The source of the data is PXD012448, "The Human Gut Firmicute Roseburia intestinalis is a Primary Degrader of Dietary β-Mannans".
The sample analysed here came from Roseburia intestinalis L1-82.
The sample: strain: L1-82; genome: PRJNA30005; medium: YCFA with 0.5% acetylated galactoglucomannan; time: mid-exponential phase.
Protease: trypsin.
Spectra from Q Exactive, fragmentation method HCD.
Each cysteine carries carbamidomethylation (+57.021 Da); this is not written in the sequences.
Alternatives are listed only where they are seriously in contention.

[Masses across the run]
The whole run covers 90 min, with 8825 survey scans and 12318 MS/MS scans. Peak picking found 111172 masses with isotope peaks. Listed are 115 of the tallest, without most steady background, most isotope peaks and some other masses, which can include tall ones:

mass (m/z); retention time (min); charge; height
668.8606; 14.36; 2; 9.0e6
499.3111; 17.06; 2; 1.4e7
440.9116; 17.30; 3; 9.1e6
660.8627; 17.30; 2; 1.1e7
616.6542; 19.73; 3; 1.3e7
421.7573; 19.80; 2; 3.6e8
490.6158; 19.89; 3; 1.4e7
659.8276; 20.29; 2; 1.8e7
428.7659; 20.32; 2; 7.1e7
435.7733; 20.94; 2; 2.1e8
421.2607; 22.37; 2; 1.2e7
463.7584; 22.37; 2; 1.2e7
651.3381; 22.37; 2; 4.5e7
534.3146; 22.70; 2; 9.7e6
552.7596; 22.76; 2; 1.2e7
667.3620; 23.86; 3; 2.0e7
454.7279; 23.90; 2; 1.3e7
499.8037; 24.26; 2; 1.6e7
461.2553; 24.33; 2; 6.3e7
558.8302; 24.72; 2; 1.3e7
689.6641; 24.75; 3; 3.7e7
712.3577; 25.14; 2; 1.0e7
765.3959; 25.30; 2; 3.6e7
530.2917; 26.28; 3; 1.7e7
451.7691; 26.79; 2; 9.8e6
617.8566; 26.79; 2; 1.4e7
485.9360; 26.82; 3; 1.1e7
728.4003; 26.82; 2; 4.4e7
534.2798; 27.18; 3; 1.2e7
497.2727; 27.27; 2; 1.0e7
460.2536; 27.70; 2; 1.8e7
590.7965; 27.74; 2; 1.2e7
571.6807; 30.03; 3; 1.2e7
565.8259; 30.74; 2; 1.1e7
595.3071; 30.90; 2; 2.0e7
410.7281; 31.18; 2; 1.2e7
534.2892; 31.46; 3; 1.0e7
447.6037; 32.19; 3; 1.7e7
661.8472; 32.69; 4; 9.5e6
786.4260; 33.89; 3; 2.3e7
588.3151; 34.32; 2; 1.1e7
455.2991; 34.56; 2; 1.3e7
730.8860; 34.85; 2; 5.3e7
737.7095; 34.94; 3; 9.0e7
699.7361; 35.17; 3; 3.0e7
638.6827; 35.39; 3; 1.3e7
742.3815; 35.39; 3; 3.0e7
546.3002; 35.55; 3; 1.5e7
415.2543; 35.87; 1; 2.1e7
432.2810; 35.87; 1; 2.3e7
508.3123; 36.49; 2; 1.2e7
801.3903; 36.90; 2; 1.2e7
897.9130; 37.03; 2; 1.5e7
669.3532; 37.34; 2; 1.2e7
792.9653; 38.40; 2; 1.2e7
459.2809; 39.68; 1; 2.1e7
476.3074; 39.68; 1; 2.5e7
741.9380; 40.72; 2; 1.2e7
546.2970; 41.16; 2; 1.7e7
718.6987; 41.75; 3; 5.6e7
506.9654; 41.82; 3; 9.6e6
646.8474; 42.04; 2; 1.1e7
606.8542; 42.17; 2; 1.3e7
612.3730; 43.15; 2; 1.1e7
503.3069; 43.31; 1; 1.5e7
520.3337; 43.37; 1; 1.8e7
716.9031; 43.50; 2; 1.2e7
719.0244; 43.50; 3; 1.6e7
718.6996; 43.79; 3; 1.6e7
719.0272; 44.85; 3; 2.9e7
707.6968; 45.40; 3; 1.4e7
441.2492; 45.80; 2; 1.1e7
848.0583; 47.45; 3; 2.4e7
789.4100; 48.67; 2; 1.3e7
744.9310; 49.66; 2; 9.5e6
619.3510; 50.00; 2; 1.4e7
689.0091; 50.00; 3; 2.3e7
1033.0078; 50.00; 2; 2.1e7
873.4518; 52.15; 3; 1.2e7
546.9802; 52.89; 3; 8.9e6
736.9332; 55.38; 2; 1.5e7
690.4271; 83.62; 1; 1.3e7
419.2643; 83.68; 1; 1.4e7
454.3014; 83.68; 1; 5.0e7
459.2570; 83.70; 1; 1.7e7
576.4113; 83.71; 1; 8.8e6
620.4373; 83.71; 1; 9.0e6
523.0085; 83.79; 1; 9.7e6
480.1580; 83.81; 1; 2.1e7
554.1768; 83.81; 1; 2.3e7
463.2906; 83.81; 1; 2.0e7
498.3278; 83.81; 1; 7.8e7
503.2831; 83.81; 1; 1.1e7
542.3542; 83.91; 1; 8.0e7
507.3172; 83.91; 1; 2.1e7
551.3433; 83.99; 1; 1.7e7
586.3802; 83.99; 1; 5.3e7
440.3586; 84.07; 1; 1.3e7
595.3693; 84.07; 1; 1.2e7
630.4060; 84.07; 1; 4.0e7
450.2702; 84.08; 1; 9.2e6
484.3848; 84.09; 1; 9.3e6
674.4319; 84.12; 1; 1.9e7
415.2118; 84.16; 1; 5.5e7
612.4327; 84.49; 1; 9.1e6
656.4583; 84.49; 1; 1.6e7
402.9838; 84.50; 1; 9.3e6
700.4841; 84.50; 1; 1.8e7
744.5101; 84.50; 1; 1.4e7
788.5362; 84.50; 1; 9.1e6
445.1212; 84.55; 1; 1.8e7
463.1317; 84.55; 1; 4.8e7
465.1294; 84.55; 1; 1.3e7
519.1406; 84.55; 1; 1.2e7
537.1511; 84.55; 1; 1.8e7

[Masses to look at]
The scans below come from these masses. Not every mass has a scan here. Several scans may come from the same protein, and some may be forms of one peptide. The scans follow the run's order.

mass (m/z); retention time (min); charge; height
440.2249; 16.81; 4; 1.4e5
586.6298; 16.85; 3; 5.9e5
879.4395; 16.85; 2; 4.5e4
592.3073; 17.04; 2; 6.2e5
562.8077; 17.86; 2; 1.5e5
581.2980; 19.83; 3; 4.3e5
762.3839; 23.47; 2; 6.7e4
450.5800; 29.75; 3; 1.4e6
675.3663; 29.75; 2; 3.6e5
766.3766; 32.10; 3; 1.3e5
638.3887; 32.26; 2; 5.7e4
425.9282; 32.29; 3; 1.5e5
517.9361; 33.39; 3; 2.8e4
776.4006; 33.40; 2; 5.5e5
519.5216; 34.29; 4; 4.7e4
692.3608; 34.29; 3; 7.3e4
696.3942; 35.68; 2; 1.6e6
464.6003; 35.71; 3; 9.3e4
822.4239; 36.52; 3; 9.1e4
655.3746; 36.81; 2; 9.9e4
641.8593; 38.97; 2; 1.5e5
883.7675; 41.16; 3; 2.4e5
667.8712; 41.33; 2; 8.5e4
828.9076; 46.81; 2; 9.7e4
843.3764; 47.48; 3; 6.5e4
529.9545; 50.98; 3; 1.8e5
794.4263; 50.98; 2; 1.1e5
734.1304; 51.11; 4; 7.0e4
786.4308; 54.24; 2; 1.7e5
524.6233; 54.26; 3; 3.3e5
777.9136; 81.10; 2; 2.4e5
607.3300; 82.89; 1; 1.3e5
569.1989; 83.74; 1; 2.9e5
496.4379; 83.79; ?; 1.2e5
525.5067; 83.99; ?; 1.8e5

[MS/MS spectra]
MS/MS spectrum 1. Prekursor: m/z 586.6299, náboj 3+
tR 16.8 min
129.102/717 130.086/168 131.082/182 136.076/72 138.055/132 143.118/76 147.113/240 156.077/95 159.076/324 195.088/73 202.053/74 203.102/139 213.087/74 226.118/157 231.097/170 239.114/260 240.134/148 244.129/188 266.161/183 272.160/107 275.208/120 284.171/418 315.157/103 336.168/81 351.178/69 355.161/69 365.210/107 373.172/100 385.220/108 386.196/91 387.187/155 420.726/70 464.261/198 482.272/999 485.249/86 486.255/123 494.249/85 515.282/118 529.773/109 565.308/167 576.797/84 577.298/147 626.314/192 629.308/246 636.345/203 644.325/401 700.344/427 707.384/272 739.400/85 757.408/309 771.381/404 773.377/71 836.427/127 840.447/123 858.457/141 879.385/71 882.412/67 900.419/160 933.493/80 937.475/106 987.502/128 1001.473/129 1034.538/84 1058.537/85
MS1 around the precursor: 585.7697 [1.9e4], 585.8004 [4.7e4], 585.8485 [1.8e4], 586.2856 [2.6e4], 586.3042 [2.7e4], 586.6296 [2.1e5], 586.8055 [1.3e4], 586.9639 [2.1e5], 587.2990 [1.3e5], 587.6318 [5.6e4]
Peptide: TGLDKEITEAAM[Oxidation]PTHK
Match confidence: 99%
Other contenders: none
Protein: Acetate kinase (ackA, C7GEX0)
Ion assignments:
mz,ion
482.272,y4
129.102,y1-H2O
700.344,y6
284.171,y2
771.381,y7
644.325,b6
159.076,b2
757.408,b7
707.384,y7-CH4SO
239.114,int TH
629.308,y5
147.113,y1
636.345,y6-CH4SO
464.261,y4-H2O
626.314,b6-H2O
244.129,int DK
266.161,y2-H2O
131.082,a2
231.097,int TE
130.086,y1-NH3
565.308,y5-CH4SO
900.419,y8
387.187,b4
858.457,b8
203.102,int TE-CO
1001.473,y9
987.502,b9
836.427,y8-CH4SO
840.447,b8-H2O
486.255,int LDKE
515.282,b5
529.773,b10²⁺
385.220,y3
272.160,b3
937.475,y9-CH4SO
315.157,y5²⁺
373.172,int DKE
386.196,y7²⁺
485.249,b9-H2O²⁺
739.400,b7-H2O
494.249,b9²⁺
1058.537,b10
336.168,int PTH
213.087,int TE-H2O
420.726,b8-H2O²⁺
355.161,int DKE-H2O
882.412,y8-H2O

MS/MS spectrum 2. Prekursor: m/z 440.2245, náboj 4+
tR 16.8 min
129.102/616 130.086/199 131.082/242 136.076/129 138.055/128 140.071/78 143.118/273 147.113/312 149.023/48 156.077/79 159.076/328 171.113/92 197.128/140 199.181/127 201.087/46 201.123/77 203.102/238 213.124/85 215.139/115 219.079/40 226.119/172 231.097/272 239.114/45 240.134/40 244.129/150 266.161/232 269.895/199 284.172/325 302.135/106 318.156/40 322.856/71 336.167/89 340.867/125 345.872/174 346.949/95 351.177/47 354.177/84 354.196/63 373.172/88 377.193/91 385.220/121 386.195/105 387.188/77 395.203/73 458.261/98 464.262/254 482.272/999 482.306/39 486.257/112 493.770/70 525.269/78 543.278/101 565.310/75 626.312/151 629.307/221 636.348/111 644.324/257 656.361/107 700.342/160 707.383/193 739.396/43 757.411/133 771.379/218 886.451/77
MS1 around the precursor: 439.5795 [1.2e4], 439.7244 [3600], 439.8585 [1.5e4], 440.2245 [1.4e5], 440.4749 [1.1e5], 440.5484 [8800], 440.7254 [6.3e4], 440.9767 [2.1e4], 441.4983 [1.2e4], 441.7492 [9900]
The same neutral mass as scan 1, at another charge and at about the same time. The peaks in common include that scan's y1, y2, y3, y4, y5, y6, y7 and y7²⁺.
Peptide: TGLDKEITEAAM[Oxidation]PTHK
Match confidence: 99%
Other contenders: none
Protein: Acetate kinase (ackA, C7GEX0)
Ion assignments:
mz,ion
482.272,y4
129.102,y1-H2O
159.076,b2
284.172,y2
147.113,y1
143.118,int GL-CO
231.097,int TE
644.324,b6
464.262,y4-H2O
131.082,a2
203.102,int TE-CO
266.161,y2-H2O
629.307,y5
771.379,y7
130.086,y1-NH3
707.383,y7-CH4SO
700.342,y6
626.312,b6-H2O
244.129,int DK
197.128,int IT-H2O
757.411,b7
385.220,y3
215.139,int IT
486.257,int LDKE
636.348,y6-CH4SO
302.135,int TEA
386.195,y7²⁺
171.113,int GL
377.193,y7-H2O²⁺
336.167,int PTH
373.172,int DKE
387.188,b4
565.310,y5-CH4SO
354.196,y7-CH4SO²⁺
201.087,int EA
239.114,int TH
739.396,b7-H2O
318.156,int PTH-H2O
219.079,int AM[Oxidation]

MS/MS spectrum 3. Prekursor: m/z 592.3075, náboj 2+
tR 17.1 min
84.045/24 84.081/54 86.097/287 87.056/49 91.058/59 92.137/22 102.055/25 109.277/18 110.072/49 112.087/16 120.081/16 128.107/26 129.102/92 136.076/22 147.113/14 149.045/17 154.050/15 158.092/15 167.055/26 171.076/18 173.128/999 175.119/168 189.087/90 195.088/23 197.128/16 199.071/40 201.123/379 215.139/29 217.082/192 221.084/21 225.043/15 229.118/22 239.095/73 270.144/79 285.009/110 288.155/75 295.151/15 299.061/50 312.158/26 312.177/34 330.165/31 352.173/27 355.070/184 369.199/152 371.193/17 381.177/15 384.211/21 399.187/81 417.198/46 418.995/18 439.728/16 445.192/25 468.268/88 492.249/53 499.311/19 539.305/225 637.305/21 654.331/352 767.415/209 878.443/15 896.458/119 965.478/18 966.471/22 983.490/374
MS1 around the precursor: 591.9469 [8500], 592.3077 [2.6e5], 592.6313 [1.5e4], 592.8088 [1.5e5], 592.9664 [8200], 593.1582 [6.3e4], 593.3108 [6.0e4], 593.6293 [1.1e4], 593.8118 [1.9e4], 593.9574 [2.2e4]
Peptide: SLSEIDAVGHR
Match confidence: 99%
Other contenders: none
Protein: Acetate kinase (ackA, C7GEX0)
Ion assignments:
mz,ion
173.128,a2
201.123,b2
983.490,y9
654.331,y6
86.097,immonium L/I
539.305,y5
767.415,y7
217.082,int SE
175.119,y1
369.199,y3
896.458,y8
189.087,int SE-CO
468.268,y4
399.187,b4-H2O
270.144,b3-H2O
288.155,b3
492.249,y9²⁺
110.072,immonium H
417.198,b4
199.071,int SE-H2O
312.177,y2
330.165,int LSE
352.173,y3-NH3
312.158,int LSE-H2O
102.055,immonium E
445.192,int SEID
84.045,immonium E-H2O
195.088,int GH
229.118,int ID
966.471,y9-NH3
384.211,y7²⁺
637.305,y6-NH3
965.478,y9-H2O
112.087,immonium R-NH3
439.728,y8-H2O²⁺
878.443,y8-H2O
158.092,y1-NH3
295.151,y2-NH3

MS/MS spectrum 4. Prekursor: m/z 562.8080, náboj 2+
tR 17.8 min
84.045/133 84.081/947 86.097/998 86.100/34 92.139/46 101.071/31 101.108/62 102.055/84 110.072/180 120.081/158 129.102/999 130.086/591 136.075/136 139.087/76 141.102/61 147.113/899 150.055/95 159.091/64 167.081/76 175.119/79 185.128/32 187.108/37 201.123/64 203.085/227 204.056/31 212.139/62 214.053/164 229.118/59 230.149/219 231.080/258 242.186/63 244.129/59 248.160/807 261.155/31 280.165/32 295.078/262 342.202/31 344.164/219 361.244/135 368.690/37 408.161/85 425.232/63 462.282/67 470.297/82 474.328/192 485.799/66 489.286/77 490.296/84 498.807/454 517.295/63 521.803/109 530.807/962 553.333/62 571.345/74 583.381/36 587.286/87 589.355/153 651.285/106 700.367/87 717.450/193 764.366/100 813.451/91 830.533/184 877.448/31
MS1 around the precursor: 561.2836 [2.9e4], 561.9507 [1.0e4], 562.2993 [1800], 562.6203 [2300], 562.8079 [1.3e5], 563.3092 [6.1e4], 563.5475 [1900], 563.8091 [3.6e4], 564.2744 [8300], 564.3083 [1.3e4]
Peptide: M[Oxidation]M[Oxidation]IKDILTK
Match confidence: 99%
Other contenders: none
Protein: Stage 0 sporulation protein A homolog (cheY_2, C7GBU6)
Ion assignments:
mz,ion
129.102,y1-H2O
86.097,immonium L/I
530.807,precursor-CH4SO²⁺
84.081,immonium K-NH3
147.113,y1
248.160,y2
130.086,y1-NH3
295.078,b2
231.080,b2-CH4SO
230.149,y2-H2O
344.164,b3-CH4SO
717.450,y6
474.328,y4
830.533,y7
589.355,y5
361.244,y3
651.285,b5
764.366,b6
813.451,b7-CH4SO
587.286,b5-CH4SO
700.367,b6-CH4SO
408.161,b3
470.297,int IKDI
489.286,y8²⁺
571.345,y5-H2O
201.123,int DI-CO
242.186,int IK
101.108,immonium K
244.129,int KD
229.118,int DI
877.448,b7
342.202,int DIL

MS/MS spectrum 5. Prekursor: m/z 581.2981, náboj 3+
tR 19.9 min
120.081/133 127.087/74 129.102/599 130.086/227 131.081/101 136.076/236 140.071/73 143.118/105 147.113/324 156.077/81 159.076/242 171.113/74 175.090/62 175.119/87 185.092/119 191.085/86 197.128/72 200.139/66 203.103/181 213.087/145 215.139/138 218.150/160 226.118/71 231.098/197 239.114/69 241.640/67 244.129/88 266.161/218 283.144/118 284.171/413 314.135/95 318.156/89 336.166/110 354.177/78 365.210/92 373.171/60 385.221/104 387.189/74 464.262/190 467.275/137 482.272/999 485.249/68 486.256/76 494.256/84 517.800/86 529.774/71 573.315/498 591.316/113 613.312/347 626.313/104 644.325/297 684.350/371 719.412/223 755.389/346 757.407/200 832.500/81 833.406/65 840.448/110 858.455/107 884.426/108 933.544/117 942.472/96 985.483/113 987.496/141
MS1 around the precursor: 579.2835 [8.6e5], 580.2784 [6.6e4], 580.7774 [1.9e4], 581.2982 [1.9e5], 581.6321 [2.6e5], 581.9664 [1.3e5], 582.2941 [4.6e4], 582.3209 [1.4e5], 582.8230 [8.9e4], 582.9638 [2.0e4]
Relative to scan 1, the neutral mass is about 16.00 Da lighter. The peaks in common include that scan's b8, b9, b9²⁺, b10²⁺, y1, y2, y3 and y4. Shifted by that mass: that scan's y5 to 613.312, y6 to 684.350, y7 to 755.389, y8 to 884.426, y9 to 985.483.
Peptide: TGLDKEITEAAMPTHK
Match confidence: 99%
Other contenders: none
Protein: Acetate kinase (ackA, C7GEX0)
Ion assignments:
mz,ion
482.272,y4
129.102,y1-H2O
284.171,y2
684.350,y6
613.312,y5
755.389,y7
147.113,y1
644.325,b6
159.076,b2
130.086,y1-NH3
266.161,y2-H2O
757.407,b7
231.098,int TE
464.262,y4-H2O
203.103,int TE-CO
213.087,int TE-H2O
987.496,b9
215.139,int IT
985.483,y9
336.166,int PTH
840.448,b8-H2O
884.426,y8
858.455,b8
143.118,int GL-CO
385.221,y3
626.313,b6-H2O
131.081,a2
318.156,int PTH-H2O
244.129,int DK
494.256,b9²⁺
486.256,int LDKE
171.113,int GL
387.189,b4
197.128,int IT-H2O
529.774,b10²⁺
239.114,int TH
485.249,b9-H2O²⁺
241.640,y4²⁺
373.171,int DKE

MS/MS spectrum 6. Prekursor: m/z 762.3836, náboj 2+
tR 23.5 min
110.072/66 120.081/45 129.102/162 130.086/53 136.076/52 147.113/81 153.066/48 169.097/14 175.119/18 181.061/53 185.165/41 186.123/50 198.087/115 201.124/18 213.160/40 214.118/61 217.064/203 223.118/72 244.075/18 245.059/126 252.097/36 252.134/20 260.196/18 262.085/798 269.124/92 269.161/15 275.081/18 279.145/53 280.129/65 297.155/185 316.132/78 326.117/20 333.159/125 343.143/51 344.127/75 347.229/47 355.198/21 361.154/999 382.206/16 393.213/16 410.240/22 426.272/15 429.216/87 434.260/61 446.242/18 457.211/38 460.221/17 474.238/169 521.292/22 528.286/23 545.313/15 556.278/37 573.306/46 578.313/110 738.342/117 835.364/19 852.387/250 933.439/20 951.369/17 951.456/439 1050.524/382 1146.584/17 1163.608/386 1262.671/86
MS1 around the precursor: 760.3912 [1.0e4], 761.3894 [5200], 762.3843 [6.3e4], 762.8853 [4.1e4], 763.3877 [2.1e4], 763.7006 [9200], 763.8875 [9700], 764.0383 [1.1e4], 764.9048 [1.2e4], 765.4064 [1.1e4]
Peptide: M[Oxidation]NVLVVNCGSSSLK
Match confidence: 99%
Other contenders: none
Protein: Acetate kinase (ackA, C7GEX0)
Ion assignments:
mz,ion
361.154,b3
262.085,b2
951.456,y9
1163.608,y11
1050.524,y10
852.387,y8
297.155,b3-CH4SO
474.238,b4
129.102,y1-H2O
245.059,b2-NH3
333.159,a3
738.342,y7
198.087,b2-CH4SO
578.313,y6
1262.671,y12
147.113,y1
344.127,b3-NH3
434.260,y4
214.118,int NV
130.086,y1-NH3
343.143,b3-H2O
186.123,int NV-CO
347.229,y3
573.306,b5
185.165,int VL-CO
213.160,int VL
457.211,b4-NH3
556.278,b5-NH3
410.240,b4-CH4SO
521.292,y5
933.439,y9-H2O
835.364,y8-NH3
244.075,b2-H2O
275.081,int NC
260.196,y2
446.242,a4
201.124,int SL
1146.584,y11-NH3
426.272,int NVLV
545.313,a5

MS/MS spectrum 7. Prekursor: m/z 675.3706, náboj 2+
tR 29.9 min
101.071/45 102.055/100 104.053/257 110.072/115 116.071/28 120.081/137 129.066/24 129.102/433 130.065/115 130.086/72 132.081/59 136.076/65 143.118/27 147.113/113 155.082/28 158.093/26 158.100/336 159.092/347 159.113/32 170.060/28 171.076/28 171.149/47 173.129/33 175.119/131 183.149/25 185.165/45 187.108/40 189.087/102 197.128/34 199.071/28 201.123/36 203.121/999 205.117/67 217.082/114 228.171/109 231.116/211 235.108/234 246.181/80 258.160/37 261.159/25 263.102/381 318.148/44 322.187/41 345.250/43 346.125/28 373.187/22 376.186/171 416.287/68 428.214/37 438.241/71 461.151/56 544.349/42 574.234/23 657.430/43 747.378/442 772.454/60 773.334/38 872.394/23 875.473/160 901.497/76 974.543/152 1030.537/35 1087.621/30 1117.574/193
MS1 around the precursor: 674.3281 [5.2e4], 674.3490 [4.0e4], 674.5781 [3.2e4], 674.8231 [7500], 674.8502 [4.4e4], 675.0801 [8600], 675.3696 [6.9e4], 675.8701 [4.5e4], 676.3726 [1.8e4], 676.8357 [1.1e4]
Peptide: DFIVKPFQAER
Match confidence: 90%
Other contenders: none
Protein: Stage 0 sporulation protein A homolog (cheY_2, C7GBU6)
Ion assignments:
mz,ion
747.378,y6
263.102,b2
235.108,a2
376.186,b3
875.473,y7
974.543,y8
120.081,immonium F
175.119,y1
102.055,immonium E
438.241,y7²⁺
101.071,immonium Q
1087.621,y9
158.093,y1-NH3
373.187,int PFQ

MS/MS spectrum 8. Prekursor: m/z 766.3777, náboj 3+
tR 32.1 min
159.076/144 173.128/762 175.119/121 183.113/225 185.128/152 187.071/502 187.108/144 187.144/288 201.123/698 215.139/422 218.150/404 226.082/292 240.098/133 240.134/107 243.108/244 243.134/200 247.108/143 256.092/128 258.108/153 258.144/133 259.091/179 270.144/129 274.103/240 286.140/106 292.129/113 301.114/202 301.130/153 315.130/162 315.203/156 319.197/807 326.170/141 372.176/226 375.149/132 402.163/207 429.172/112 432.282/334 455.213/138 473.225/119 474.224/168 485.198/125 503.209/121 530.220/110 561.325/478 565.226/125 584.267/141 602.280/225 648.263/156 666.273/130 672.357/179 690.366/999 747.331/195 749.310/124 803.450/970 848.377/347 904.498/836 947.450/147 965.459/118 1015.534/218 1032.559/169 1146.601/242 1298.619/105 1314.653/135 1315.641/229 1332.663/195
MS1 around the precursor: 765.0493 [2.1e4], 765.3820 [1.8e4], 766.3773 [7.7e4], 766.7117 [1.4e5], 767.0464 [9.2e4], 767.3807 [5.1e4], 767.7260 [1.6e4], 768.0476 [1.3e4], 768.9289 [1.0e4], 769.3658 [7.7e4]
Peptide: VTSGEQYTVGENQTIEEITAK
Match confidence: 99%
Other contenders: none
Protein: von Willebrand factor type A domain protein (RIL182_02788, C7GEF2)
Ion assignments:
mz,ion
690.366,y6
803.450,y7
904.498,y8
319.197,y3
173.128,a2
201.123,b2
187.071,int GE
561.325,y5
215.139,int TI
218.150,y2
848.377,b8-H2O
432.282,y4
187.144,int TI-CO
243.108,int NQ
1146.601,y10
274.103,int SGE
1315.641,y12-NH3
372.176,int IEE
183.113,b2-H2O
602.280,b6
1015.534,y9-NH3
402.163,int SGEQ
301.114,int GEN
243.134,int IE
747.331,b7-H2O
1332.663,y12
672.357,y6-H2O
259.091,int EE
1032.559,y9
474.224,b5
315.130,int GEQ
258.108,int EQ
947.450,b9-H2O
159.076,int GE-CO
584.267,b6-H2O
1314.653,y12-H2O
240.098,int EQ-H2O
258.144,int TVG
375.149,int TSGE
270.144,b3-H2O
256.092,int SGE-H2O
473.225,int TIEE
965.459,b9
292.129,int QY
429.172,int GENQ
240.134,int TVG-H2O
286.140,int VGE

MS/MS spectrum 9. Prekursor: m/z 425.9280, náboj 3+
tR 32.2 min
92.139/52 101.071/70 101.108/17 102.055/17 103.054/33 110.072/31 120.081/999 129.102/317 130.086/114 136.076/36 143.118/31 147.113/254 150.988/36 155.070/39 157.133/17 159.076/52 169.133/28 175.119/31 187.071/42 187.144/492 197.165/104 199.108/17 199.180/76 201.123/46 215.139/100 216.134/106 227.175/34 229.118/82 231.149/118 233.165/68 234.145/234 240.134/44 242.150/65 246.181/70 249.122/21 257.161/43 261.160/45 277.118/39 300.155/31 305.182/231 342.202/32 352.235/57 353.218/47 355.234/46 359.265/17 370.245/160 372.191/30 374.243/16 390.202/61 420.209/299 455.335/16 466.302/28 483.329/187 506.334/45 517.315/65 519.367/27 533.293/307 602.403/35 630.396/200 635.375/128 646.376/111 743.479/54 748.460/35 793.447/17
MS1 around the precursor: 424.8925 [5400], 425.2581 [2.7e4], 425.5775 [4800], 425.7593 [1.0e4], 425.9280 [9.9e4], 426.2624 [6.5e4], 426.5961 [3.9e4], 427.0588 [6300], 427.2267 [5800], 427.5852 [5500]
Peptide: KQIIFLLDASK
Match confidence: 99%
Other contenders: none
Protein: von Willebrand factor type A domain protein (RIL182_02788, C7GEF2)
Ion assignments:
mz,ion
120.081,b2-H2O²⁺
129.102,y1-H2O
533.293,y5
420.209,y4
147.113,y1
234.145,y2
305.182,y3
630.396,b5
483.329,b4
370.245,b3
130.086,y1-NH3
646.376,y6
216.134,y2-H2O
229.118,int LD
199.180,int II-CO
101.071,immonium Q
233.165,b4-H2O²⁺
242.150,int QI
352.235,b3-H2O
743.479,b6
159.076,int AS
353.218,b3-NH3
201.123,int LD-CO
355.234,int QII
261.160,int IF
240.134,b2-NH3
257.161,b2
187.071,int DA
602.403,a5
227.175,int II
342.202,int LLD
300.155,int LDA
466.302,b4-NH3
101.108,a1
793.447,y7
455.335,a4
374.243,int IIF

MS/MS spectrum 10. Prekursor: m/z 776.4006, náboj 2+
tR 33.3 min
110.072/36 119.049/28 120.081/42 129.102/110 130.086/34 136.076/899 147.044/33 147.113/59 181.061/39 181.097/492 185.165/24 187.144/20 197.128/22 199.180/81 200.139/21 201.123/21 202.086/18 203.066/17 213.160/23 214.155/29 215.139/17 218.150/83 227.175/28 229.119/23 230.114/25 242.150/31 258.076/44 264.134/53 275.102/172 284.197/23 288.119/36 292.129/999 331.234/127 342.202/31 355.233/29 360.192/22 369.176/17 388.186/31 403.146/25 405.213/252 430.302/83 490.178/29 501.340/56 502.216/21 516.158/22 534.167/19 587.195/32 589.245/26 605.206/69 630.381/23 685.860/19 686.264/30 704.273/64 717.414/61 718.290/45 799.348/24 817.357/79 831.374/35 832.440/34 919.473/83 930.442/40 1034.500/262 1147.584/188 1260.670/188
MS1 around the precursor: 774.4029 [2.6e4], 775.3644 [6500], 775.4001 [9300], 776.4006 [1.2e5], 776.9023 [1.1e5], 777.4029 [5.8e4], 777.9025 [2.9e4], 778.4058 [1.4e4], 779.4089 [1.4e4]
Peptide: YQLIDSDSEAVLAK
Match confidence: 99%
Other contenders: none
Protein: Acetate kinase (ackA, C7GEX0)
Ion assignments:
mz,ion
292.129,b2
136.076,immonium Y
1034.500,y10
405.213,b3
1147.584,y11
1260.670,y12
275.102,b2-NH3
331.234,y3
129.102,y1-H2O
430.302,y4
919.473,y9
218.150,y2
199.180,int LI-CO
717.414,y7
147.113,y1
501.340,y5
264.134,a2
288.119,int SEA
130.086,y1-NH3
832.440,y8
342.202,int LID
388.186,b3-NH3
242.150,int QL
355.233,int QLI
214.155,int QL-CO
227.175,int LI
403.146,int DSEA
185.165,int VL-CO
229.119,int ID
284.197,int AVL
213.160,int VL
630.381,y6
201.123,y2-NH3
200.139,y2-H2O
685.860,y13-H2O²⁺
203.066,int DS

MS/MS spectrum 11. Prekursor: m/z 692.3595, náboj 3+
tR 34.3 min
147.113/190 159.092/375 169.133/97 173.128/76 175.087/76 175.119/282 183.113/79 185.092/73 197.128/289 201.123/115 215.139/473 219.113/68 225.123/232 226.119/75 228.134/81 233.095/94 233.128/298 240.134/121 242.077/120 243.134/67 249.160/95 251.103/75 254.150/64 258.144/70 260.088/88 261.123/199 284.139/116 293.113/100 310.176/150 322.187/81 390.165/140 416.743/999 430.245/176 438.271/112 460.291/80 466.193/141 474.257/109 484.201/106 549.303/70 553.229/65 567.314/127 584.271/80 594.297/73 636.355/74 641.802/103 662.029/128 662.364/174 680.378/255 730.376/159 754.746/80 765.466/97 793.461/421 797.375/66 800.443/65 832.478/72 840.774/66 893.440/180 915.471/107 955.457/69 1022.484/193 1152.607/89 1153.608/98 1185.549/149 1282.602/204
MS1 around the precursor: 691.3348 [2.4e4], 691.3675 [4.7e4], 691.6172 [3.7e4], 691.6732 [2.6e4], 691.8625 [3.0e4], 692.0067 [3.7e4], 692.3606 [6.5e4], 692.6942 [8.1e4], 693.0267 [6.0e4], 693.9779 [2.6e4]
Peptide: KAFLYGLPYEYYEKYK
Match confidence: 99%
Other contenders: none
Protein: Acetate kinase (ackA, C7GEX0)
Ion assignments:
mz,ion
793.461,b7
680.378,b6
1282.602,y9
1022.484,y7
147.113,y1
893.440,y6
662.364,b6-H2O
730.376,y5
310.176,y2
1185.549,y8
390.165,int PYE
567.314,y4
438.271,y3
641.802,y9²⁺
765.466,a7
460.291,b4
584.271,y8-H2O²⁺
183.113,b2-NH3
549.303,y4-H2O
553.229,int PYEY

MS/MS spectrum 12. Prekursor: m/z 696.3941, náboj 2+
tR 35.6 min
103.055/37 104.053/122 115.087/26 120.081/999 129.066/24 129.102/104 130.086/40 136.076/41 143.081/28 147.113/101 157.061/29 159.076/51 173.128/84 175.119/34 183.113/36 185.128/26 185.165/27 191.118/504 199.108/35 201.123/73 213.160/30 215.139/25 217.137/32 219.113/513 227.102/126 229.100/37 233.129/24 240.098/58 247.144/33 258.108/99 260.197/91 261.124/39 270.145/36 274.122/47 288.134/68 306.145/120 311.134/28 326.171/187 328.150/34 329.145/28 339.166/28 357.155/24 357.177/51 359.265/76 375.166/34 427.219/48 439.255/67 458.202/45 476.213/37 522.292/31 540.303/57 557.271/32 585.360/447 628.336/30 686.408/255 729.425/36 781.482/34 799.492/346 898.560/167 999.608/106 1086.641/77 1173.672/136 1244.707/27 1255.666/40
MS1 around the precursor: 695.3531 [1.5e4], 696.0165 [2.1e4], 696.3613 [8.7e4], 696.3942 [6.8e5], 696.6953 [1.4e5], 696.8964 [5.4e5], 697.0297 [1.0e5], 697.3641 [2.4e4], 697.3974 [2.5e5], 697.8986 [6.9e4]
Peptide: FASSTVLTPEVLK
Match confidence: 99%
Other contenders: none
Protein: Acetate kinase (ackA, C7GEX0)
Ion assignments:
mz,ion
120.081,immonium F
219.113,b2
191.118,a2
585.360,y5
799.492,y7
686.408,y6
326.171,int PEV
898.560,y8
1173.672,y11
227.102,int PE
306.145,b3
999.608,y9
129.102,y1-H2O
147.113,y1
260.197,y2
173.128,int TV-CO
1086.641,y10
359.265,y3
201.123,int TV
288.134,b3-H2O
439.255,int PEVL
159.076,int AS
427.219,int TPEV
130.086,y1-NH3
476.213,b5-H2O
183.113,int TV-H2O
199.108,int TP
328.150,int TPE
375.166,b4-H2O
781.482,y7-H2O
213.160,int VL
1244.707,y12
185.165,int VL-CO
215.139,int LT

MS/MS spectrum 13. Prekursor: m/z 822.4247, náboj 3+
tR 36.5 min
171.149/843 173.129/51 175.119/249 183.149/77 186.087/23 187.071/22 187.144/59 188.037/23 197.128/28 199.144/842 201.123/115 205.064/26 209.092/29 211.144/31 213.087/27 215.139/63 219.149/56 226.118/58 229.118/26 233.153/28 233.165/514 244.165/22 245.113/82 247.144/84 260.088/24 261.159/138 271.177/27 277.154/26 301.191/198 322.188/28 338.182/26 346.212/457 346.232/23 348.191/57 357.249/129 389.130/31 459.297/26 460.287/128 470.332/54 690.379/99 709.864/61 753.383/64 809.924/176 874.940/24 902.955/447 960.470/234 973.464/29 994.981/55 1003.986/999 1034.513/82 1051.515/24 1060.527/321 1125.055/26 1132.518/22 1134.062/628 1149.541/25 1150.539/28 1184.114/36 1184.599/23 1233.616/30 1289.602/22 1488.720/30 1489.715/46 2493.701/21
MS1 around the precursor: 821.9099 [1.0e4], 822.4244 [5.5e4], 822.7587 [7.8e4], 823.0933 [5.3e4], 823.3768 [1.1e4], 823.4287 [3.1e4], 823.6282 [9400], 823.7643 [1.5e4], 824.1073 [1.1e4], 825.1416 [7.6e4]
Peptide: VVFISDGEISLRDQSETETAIR
Match confidence: 99%
Other contenders: none
Protein: von Willebrand factor type A domain protein (RIL182_02788, C7GEF2)
Ion assignments:
mz,ion
1003.986,y18²⁺
171.149,a2
199.144,b2
1134.062,y20²⁺
233.165,int FI-CO
346.212,b3
902.955,y16²⁺
1060.527,y19²⁺
175.119,y1
960.470,y17²⁺
809.924,y14²⁺
261.159,int FI
460.287,y4
201.123,int IS
690.379,y6
247.144,int VF
1034.513,y9
753.383,y13²⁺
709.864,y12²⁺
348.191,int FIS
219.149,int VF-CO
994.981,b18-NH3²⁺
173.129,int IS-CO
1489.715,y13-NH3 M+1
389.130,int SDGE
1488.720,y13-NH3
1150.539,y10 M+1
271.177,y2-NH3
459.297,b4
1125.055,y20-H2O²⁺
1149.541,y10
1051.515,y19-H2O²⁺
260.088,int SDG
187.071,int GE
1132.518,y10-NH3

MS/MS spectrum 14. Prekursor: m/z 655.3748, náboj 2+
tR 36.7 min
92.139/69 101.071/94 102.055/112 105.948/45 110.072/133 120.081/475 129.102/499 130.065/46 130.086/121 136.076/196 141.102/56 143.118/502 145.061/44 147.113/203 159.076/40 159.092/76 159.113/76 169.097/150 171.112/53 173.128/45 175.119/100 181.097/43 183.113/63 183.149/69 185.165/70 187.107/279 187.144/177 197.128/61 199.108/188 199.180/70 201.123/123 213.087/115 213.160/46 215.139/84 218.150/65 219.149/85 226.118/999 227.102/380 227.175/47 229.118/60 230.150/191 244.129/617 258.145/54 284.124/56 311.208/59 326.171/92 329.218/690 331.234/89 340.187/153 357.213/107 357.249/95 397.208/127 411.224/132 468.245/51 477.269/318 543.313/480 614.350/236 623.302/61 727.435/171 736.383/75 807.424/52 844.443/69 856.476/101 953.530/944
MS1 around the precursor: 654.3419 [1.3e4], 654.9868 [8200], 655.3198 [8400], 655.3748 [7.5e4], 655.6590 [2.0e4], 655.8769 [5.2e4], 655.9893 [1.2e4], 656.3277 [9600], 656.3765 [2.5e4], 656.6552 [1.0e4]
Peptide: VSGIPEIAPDLAK
Match confidence: 99%
Other contenders: none
Protein: D-alanine--D-alanine ligase (ddl, C7G8P6)
Ion assignments:
mz,ion
226.118,b3-H2O
953.530,y9
329.218,a4
244.129,b3
143.118,int GI-CO
129.102,y1-H2O
543.313,y5
227.102,int PE
477.269,y9²⁺
187.107,b2
614.350,y6
147.113,y1
199.108,int PE-CO
727.435,y7
340.187,int IPE
169.097,b2-H2O
411.224,int PEIA
397.208,int GIPE
201.123,y2-NH3
130.086,y1-NH3
213.087,int PD
102.055,immonium E
357.213,b4
856.476,y8
326.171,int PDL
331.234,y3
159.113,a2
218.150,y2
623.302,int PEIAPD
229.118,int DL
284.124,int APD
258.145,int SGI
171.112,int GI
145.061,int SG

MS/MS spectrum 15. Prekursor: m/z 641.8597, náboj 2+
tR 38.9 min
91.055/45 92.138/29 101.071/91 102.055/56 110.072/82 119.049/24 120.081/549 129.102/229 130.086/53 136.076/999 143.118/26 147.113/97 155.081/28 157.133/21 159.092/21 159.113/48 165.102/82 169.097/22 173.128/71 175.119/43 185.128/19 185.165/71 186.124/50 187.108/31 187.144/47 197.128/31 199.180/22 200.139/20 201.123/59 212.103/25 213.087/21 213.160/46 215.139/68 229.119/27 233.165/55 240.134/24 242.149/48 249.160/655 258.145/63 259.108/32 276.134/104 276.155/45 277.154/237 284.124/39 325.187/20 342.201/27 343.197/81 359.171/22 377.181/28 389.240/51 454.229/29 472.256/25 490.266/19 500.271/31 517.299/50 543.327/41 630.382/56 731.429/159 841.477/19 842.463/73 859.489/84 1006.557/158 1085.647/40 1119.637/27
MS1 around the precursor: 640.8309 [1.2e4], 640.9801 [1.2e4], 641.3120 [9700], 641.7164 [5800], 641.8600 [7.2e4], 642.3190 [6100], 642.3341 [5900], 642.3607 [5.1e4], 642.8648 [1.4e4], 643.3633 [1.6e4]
Peptide: YLFQTLQIEK
Match confidence: 99%
Other contenders: none
Protein: von Willebrand factor type A domain protein (RIL182_02788, C7GEF2)
Ion assignments:
mz,ion
136.076,immonium Y
249.160,a2
120.081,immonium F
277.154,b2
129.102,y1-H2O
731.429,y6
1006.557,y8
276.134,int FQ
147.113,y1
101.071,immonium Q
859.489,y7
343.197,int QTL
842.463,y7-NH3
215.139,int TL
258.145,y2-H2O
102.055,immonium E
630.382,y5
130.086,y1-NH3
389.240,y3
517.299,y4
242.149,int LQ
187.144,int TL-CO
276.155,y2
197.128,int TL-H2O
500.271,y4-NH3
377.181,int FQT
1119.637,y9
359.171,int FQT-H2O
325.187,int QTL-H2O
490.266,int LFQT
841.477,y7-H2O

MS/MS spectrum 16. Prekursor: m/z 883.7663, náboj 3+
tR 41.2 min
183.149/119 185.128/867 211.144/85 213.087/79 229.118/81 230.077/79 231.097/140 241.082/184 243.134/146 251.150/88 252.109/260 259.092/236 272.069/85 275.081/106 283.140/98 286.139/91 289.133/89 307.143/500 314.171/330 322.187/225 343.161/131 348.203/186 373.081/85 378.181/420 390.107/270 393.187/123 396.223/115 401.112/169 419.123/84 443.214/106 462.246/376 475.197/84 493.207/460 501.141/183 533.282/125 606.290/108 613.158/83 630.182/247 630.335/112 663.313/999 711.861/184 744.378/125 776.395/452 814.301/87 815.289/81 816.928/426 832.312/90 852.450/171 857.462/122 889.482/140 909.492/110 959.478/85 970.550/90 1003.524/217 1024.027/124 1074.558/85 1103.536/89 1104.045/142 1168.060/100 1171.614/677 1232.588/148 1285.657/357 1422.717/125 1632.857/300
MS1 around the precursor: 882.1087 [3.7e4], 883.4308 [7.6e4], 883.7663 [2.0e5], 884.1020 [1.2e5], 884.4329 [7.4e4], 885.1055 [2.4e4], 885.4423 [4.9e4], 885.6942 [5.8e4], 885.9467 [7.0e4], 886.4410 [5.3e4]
Peptide: AIEECNDLAPLHNPANLIGIDACK with an M+1 precursor
Match confidence: 99%
Other contenders: none
Protein: Acetate kinase (ackA, C7GEX0)
Ion assignments:
mz,ion
663.313,y6
185.128,b2
1171.614,y11
307.143,y2
493.207,y4
776.395,y7
816.928,y15²⁺
378.181,y3
462.246,int PLHN
1285.657,y12
314.171,b3
1632.857,y15
390.107,int CND
252.109,int HN
259.092,int EE
1003.524,y9
348.203,int PLH
711.861,y13²⁺
241.082,int EE-H2O
852.450,y16²⁺
401.112,int EEC-H2O
1232.588,y22²⁺
243.134,int IE
1104.045,y20²⁺ M+1
231.097,int EE-CO
889.482,y8
343.161,int NDL
1422.717,y13
183.149,int PL-CO
396.223,int PANL
630.335,int PLHNPA
606.290,y5
275.081,int CN
443.214,b4
1168.060,y21²⁺
283.140,int NPA
286.139,int GID
832.312,b7
289.133,y2-H2O
1103.536,y20²⁺
251.150,int LH
814.301,b7-H2O
211.144,int PL
1074.558,y10
475.197,y4-H2O
419.123,int EEC
229.118,int DL
815.289,b7-NH3
230.077,int ND

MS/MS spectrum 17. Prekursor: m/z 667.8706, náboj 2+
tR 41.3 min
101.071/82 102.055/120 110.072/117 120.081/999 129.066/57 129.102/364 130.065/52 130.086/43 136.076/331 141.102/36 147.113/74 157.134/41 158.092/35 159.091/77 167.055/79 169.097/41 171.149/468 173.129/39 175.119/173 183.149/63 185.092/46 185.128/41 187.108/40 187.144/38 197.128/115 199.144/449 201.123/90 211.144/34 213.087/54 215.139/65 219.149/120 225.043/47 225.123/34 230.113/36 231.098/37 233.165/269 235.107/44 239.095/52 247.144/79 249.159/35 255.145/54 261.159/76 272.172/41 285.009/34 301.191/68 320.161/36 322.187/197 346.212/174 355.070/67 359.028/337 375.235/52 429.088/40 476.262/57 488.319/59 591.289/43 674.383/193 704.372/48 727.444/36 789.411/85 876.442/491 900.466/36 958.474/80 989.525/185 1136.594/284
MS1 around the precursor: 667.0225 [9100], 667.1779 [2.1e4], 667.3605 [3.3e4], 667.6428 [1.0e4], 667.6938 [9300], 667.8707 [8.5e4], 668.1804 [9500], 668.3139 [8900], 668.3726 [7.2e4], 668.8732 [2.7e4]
Compared with scan 13, the neutral mass is about 1130.53 Da lighter. The peaks in common include that scan's b2, b3 and y1.
Peptide: VVFISDGEISLR
Match confidence: 99%
Other contenders: none
Protein: von Willebrand factor type A domain protein (RIL182_02788, C7GEF2)
Ion assignments:
mz,ion
120.081,immonium F
876.442,y8
171.149,a2
199.144,b2
1136.594,y10
233.165,int FI-CO
674.383,y6
989.525,y9
346.212,b3
175.119,y1
219.149,int VF-CO
102.055,immonium E
201.123,int IS
789.411,y7
247.144,int VF
261.159,int FI
488.319,y4
375.235,y3
173.129,int IS-CO
158.092,y1-NH3

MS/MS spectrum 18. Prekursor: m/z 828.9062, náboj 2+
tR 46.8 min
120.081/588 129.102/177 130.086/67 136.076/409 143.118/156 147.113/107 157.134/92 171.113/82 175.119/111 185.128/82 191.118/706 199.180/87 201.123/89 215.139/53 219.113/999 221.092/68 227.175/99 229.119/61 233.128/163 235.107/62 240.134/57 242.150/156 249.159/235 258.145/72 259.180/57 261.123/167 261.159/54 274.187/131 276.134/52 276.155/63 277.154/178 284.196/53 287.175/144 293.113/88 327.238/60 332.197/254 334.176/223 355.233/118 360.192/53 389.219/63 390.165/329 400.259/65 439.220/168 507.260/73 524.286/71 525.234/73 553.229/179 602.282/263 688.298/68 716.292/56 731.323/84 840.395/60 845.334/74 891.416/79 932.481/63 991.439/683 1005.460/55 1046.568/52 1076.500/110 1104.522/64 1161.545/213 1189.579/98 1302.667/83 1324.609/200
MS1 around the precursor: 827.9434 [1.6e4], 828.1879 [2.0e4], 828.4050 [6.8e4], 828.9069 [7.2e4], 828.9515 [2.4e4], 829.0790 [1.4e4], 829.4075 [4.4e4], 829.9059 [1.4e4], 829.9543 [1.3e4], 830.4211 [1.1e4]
Peptide: AFLYGLPYEYYEK with an M+1 precursor
Match confidence: 99%
Other contenders: none
Protein: Acetate kinase (ackA, C7GEX0)
Ion assignments:
mz,ion
219.113,b2
191.118,a2
991.439,y7
120.081,immonium F
136.076,immonium Y
390.165,int PYE
602.282,y4
332.197,b3
249.159,int LY-CO
334.176,int LYG
1161.545,y9
1324.609,y10
553.229,int PYEY
277.154,int LY
129.102,y1-H2O
439.220,y3
261.123,int PY
233.128,int PY-CO
143.118,int GL-CO
147.113,y1
293.113,int YE
731.323,y5
171.113,int GL
845.334,int PYEYYE
258.145,y2-H2O
221.092,int YG
130.086,y1-NH3
1104.522,y8
276.155,y2
716.292,int PYEYY
261.159,int FL

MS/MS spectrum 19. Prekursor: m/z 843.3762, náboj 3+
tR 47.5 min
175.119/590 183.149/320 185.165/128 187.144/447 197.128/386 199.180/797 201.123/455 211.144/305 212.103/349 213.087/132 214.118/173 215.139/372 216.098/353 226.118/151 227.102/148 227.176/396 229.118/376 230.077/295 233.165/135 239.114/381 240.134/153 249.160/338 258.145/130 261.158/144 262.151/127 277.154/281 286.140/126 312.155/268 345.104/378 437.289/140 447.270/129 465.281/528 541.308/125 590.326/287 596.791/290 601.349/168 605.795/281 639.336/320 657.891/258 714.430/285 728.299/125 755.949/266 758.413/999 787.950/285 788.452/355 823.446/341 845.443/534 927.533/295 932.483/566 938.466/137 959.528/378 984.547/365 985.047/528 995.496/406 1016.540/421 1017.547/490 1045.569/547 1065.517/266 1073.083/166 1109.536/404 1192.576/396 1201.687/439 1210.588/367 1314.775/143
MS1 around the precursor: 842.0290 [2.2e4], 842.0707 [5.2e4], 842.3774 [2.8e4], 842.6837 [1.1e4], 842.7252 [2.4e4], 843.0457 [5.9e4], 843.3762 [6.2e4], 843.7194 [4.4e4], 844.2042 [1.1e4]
Peptide: unassigned

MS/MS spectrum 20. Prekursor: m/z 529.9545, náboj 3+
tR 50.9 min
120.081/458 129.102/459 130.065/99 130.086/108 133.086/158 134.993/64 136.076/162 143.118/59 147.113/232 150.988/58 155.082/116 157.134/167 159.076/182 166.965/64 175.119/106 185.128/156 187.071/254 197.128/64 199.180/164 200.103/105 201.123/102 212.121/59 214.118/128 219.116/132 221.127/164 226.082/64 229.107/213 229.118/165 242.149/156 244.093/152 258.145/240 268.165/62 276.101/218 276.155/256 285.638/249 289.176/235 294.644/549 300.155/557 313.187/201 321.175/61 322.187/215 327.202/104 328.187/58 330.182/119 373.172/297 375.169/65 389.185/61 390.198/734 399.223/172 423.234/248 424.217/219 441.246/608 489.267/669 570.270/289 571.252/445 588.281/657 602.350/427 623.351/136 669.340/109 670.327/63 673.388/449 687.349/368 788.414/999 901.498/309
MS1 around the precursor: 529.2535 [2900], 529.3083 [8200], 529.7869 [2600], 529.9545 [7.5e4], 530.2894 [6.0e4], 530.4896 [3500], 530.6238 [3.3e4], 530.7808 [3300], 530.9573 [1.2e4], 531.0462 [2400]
Peptide: QAIQM[Oxidation]VLDALVNEK
Match confidence: 99%
Other contenders: none
Protein: Acetate kinase (ackA, C7GEX0)
Ion assignments:
mz,ion
788.414,y7
390.198,y3
489.267,y4
588.281,b5
441.246,b4
300.155,int LDA
129.102,y1-H2O
673.388,y6
571.252,b5-NH3
602.350,y5
687.349,b6
901.498,y8
373.172,y3-NH3
570.270,b5-H2O
276.155,y2
187.071,int DA
423.234,b4-H2O
258.145,y2-H2O
147.113,y1
424.217,b4-NH3
276.101,int QM[Oxidation]
313.187,b3
159.076,int DA-CO
399.223,int VLDA
157.134,int AI-CO
229.118,int LD
242.149,int IQ
185.128,int AI
244.093,int NE
623.351,b6-CH4SO
214.118,int VN
669.340,b6-H2O
130.086,y1-NH3
200.103,b2
327.202,int LVN
201.123,int LD-CO
375.169,int QM[Oxidation]V
226.082,int NE-H2O
670.327,b6-NH3
389.185,int IQM[Oxidation]
328.187,int VLD

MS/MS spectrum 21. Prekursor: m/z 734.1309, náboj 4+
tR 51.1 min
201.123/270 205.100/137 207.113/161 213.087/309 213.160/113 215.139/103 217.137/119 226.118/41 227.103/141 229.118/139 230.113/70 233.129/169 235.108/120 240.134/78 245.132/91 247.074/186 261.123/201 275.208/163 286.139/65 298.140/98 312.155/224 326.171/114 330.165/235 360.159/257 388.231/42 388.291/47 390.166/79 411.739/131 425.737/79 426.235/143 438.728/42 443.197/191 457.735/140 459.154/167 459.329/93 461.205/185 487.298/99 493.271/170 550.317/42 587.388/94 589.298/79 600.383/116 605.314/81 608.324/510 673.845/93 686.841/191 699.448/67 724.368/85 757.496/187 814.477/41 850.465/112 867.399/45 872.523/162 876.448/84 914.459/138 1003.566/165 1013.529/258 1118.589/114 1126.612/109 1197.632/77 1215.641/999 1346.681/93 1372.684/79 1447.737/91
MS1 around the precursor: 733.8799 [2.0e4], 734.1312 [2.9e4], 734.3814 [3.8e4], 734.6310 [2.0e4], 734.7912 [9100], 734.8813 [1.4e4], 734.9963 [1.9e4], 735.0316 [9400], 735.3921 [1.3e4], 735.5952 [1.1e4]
Peptide: YPEAKPDLVLMDITMPDMDGIQALKK with an M+1 precursor
Match confidence: 99%
Other contenders: none
Protein: Stage 0 sporulation protein A homolog (cheY_2, C7GBU6)
Ion assignments:
mz,ion
1215.641,y11
608.324,y11²⁺
213.087,int PD
201.123,int DL-CO
1013.529,b9
360.159,int LMD
330.165,int DIT
312.155,int DIT-H2O
261.123,b2
443.197,b4-H2O
686.841,b12²⁺
757.496,y7
247.074,int MD
461.205,b4
233.129,a2
459.154,int PDMD
1003.566,y9
275.208,y2
872.523,y8
426.235,int PEAK
227.103,int PE
457.735,b8²⁺
229.118,int DL
914.459,b8
217.137,int LM-CO
1118.589,y10
326.171,int PDL
213.160,int LV
1126.612,b10
215.139,int IT
298.140,int PEA
587.388,y5
1346.681,y12
673.845,y12²⁺
459.329,y4
245.132,int LM
1447.737,y13
724.368,y13²⁺
1372.684,b12
589.298,b5
390.166,b3
1197.632,y11-H2O
286.139,int DGI
388.291,y3

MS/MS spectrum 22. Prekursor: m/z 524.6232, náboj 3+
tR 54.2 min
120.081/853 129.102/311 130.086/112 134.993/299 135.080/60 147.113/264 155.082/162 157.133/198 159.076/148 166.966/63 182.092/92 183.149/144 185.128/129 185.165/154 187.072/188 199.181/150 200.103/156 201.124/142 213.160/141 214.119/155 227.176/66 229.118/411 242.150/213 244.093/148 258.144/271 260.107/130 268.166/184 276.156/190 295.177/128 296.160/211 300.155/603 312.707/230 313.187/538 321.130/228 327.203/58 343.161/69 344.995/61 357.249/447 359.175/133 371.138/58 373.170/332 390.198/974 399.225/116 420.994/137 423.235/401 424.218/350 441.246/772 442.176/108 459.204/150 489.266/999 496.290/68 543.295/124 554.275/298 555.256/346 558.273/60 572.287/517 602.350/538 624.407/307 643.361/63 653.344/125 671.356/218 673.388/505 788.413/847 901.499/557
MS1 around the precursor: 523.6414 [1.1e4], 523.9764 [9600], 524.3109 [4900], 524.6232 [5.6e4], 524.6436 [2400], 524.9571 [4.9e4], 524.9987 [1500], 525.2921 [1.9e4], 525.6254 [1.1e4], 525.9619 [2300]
Against scan 20, this peptide measures about 15.99 Da lighter. Recurring here: that scan's y1, y2, y3, y4, y5, y6, y7 and y8. Shifted by that mass: scan 20's b5 to 572.287, b6 to 671.356.
Peptide: QAIQMVLDALVNEK
Match confidence: 99%
Other contenders: none
Protein: Acetate kinase (ackA, C7GEX0)
Ion assignments:
mz,ion
489.266,y4
390.198,y3
788.413,y7
441.246,b4
300.155,int LDA
901.499,y8
602.350,y5
313.187,b3
572.287,b5
673.388,y6
229.118,int LD
423.235,b4-H2O
424.218,b4-NH3
555.256,b5-NH3
373.170,y3-NH3
129.102,y1-H2O
554.275,b5-H2O
258.144,y2-H2O
147.113,y1
671.356,b6
242.150,int IQ
296.160,b3-NH3
157.133,int AI-CO
276.156,y2
187.072,int DA
200.103,b2
214.119,int VN
185.165,int VL-CO
159.076,int DA-CO
244.093,int NE
201.124,int LD-CO
213.160,int VL
359.175,int QMV
260.107,int QM
185.128,int AI
295.177,b3-H2O
653.344,b6-H2O
399.225,int VLDA
130.086,y1-NH3
182.092,b2-H2O
343.161,int VNE
643.361,a6
327.203,int LVN

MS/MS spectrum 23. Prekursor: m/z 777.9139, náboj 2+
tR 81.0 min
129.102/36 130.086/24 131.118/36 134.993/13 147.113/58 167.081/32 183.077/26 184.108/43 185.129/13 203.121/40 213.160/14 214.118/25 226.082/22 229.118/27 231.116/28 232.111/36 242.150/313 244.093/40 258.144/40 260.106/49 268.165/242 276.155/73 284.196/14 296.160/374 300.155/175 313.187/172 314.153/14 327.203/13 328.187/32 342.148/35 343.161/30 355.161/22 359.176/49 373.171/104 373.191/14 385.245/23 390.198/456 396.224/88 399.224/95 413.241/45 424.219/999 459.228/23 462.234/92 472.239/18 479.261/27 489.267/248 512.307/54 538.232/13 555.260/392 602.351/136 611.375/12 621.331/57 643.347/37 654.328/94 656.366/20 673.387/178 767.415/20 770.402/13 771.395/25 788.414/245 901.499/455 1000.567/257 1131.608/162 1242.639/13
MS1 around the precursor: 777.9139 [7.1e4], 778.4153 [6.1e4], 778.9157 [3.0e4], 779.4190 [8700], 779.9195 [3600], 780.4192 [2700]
Relative to scan 22, the neutral mass is about 17.03 Da lighter. Recurring here: scan 22's y1, y2, y3, y4, y5, y6, y7 and y8. Shifted by that mass: scan 22's b3 to 296.160, b4 to 424.219, b5 to 555.260, b6 to 654.328.
Peptide: [Gln->pyro-Glu]-QAIQMVLDALVNEK
Match confidence: 99%
Other contenders: none
Protein: Acetate kinase (ackA, C7GEX0)
Ion assignments:
mz,ion
424.219,b4
390.198,y3
901.499,y8
555.260,b5
296.160,b3
242.150,int IQ
1000.567,y9
489.267,y4
788.414,y7
268.165,a3
673.387,y6
300.155,int LDA
313.187,int AIQ
1131.608,y10
602.351,y5
373.171,y3-NH3
399.224,int VLDA
654.328,b6
396.224,a4
276.155,y2
147.113,y1
621.331,y11-H2O²⁺
260.106,int QM
359.176,int QMV
413.241,int LDAL
244.093,int NE
258.144,y2-H2O
203.121,int MV-CO
232.111,int QM-CO
129.102,y1-H2O
328.187,int VLD
343.161,int VNE
231.116,int MV
229.118,int LD
183.077,b2
771.395,y7-NH3
214.118,int VN
130.086,y1-NH3
459.228,int MVLD
226.082,int NE-H2O
767.415,b7
656.366,y6-NH3
472.239,y4-NH3
213.160,int VL
284.196,int ALV
373.191,int IQM
538.232,b5-NH3
327.203,int LVN
770.402,y7-H2O
1242.639,y11-NH3
185.129,int AI

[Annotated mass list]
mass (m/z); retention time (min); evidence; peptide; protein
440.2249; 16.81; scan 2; TGLDKEITEAAM[Oxidation]PTHK; ackA
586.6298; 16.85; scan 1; TGLDKEITEAAM[Oxidation]PTHK; ackA
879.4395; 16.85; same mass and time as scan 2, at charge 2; TGLDKEITEAAM[Oxidation]PTHK; ackA
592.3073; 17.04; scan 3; SLSEIDAVGHR; ackA
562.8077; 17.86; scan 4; M[Oxidation]M[Oxidation]IKDILTK; Stage 0 sporulation protein A homolog (C7GBU6)
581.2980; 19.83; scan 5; TGLDKEITEAAMPTHK; ackA
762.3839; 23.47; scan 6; M[Oxidation]NVLVVNCGSSSLK; ackA
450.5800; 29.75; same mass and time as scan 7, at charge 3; DFIVKPFQAER; Stage 0 sporulation protein A homolog (C7GBU6)
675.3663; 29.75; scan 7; DFIVKPFQAER; Stage 0 sporulation protein A homolog (C7GBU6)
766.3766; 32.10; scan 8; VTSGEQYTVGENQTIEEITAK; von Willebrand factor type A domain protein (C7GEF2)
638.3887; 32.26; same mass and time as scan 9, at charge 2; KQIIFLLDASK; von Willebrand factor type A domain protein (C7GEF2)
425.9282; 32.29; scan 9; KQIIFLLDASK; von Willebrand factor type A domain protein (C7GEF2)
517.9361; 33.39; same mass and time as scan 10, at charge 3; YQLIDSDSEAVLAK; ackA
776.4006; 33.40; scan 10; YQLIDSDSEAVLAK; ackA
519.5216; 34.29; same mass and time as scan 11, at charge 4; KAFLYGLPYEYYEKYK; ackA
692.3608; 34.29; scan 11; KAFLYGLPYEYYEKYK; ackA
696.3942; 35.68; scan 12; FASSTVLTPEVLK; ackA
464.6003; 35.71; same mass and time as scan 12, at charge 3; FASSTVLTPEVLK; ackA
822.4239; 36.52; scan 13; VVFISDGEISLRDQSETETAIR; von Willebrand factor type A domain protein (C7GEF2)
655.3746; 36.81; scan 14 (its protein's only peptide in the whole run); VSGIPEIAPDLAK; ddl (rests on one peptide)
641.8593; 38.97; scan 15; YLFQTLQIEK; von Willebrand factor type A domain protein (C7GEF2)
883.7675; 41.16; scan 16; AIEECNDLAPLHNPANLIGIDACK with an M+1 precursor; ackA
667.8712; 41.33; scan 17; VVFISDGEISLR; von Willebrand factor type A domain protein (C7GEF2)
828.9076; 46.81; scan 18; AFLYGLPYEYYEK with an M+1 precursor; ackA
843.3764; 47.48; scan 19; unknown; -
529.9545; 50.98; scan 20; QAIQM[Oxidation]VLDALVNEK; ackA
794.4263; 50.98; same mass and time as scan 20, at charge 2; QAIQM[Oxidation]VLDALVNEK; ackA
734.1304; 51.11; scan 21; YPEAKPDLVLMDITMPDMDGIQALKK with an M+1 precursor; Stage 0 sporulation protein A homolog (C7GBU6)
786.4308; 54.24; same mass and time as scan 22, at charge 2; QAIQMVLDALVNEK; ackA
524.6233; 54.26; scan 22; QAIQMVLDALVNEK; ackA
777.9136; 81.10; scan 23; [Gln->pyro-Glu]-QAIQMVLDALVNEK; ackA
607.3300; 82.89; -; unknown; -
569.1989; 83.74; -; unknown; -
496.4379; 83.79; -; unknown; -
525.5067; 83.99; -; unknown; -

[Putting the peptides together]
- Scans 1, 2, 3, 5, 6, 10, 11, 12, 16, 18, 20, 22 and 23: 9 peptides of Acetate kinase (ackA, C7GEX0). These scans cover residues 1-28, 45-74, 80-90, 98-134 and 157-172 of its 396 residues.
- Scans 4, 7 and 21: 3 peptides of Stage 0 sporulation protein A homolog (cheY_2, C7GBU6). These scans cover residues 15-23, 42-67 and 99-109 of its 119 residues.
- Scans 8, 9, 13, 15 and 17: 5 peptides of von Willebrand factor type A domain protein (RIL182_02788, C7GEF2). These scans cover residues 41-51, 136-157 and 193-223 of its 585 residues.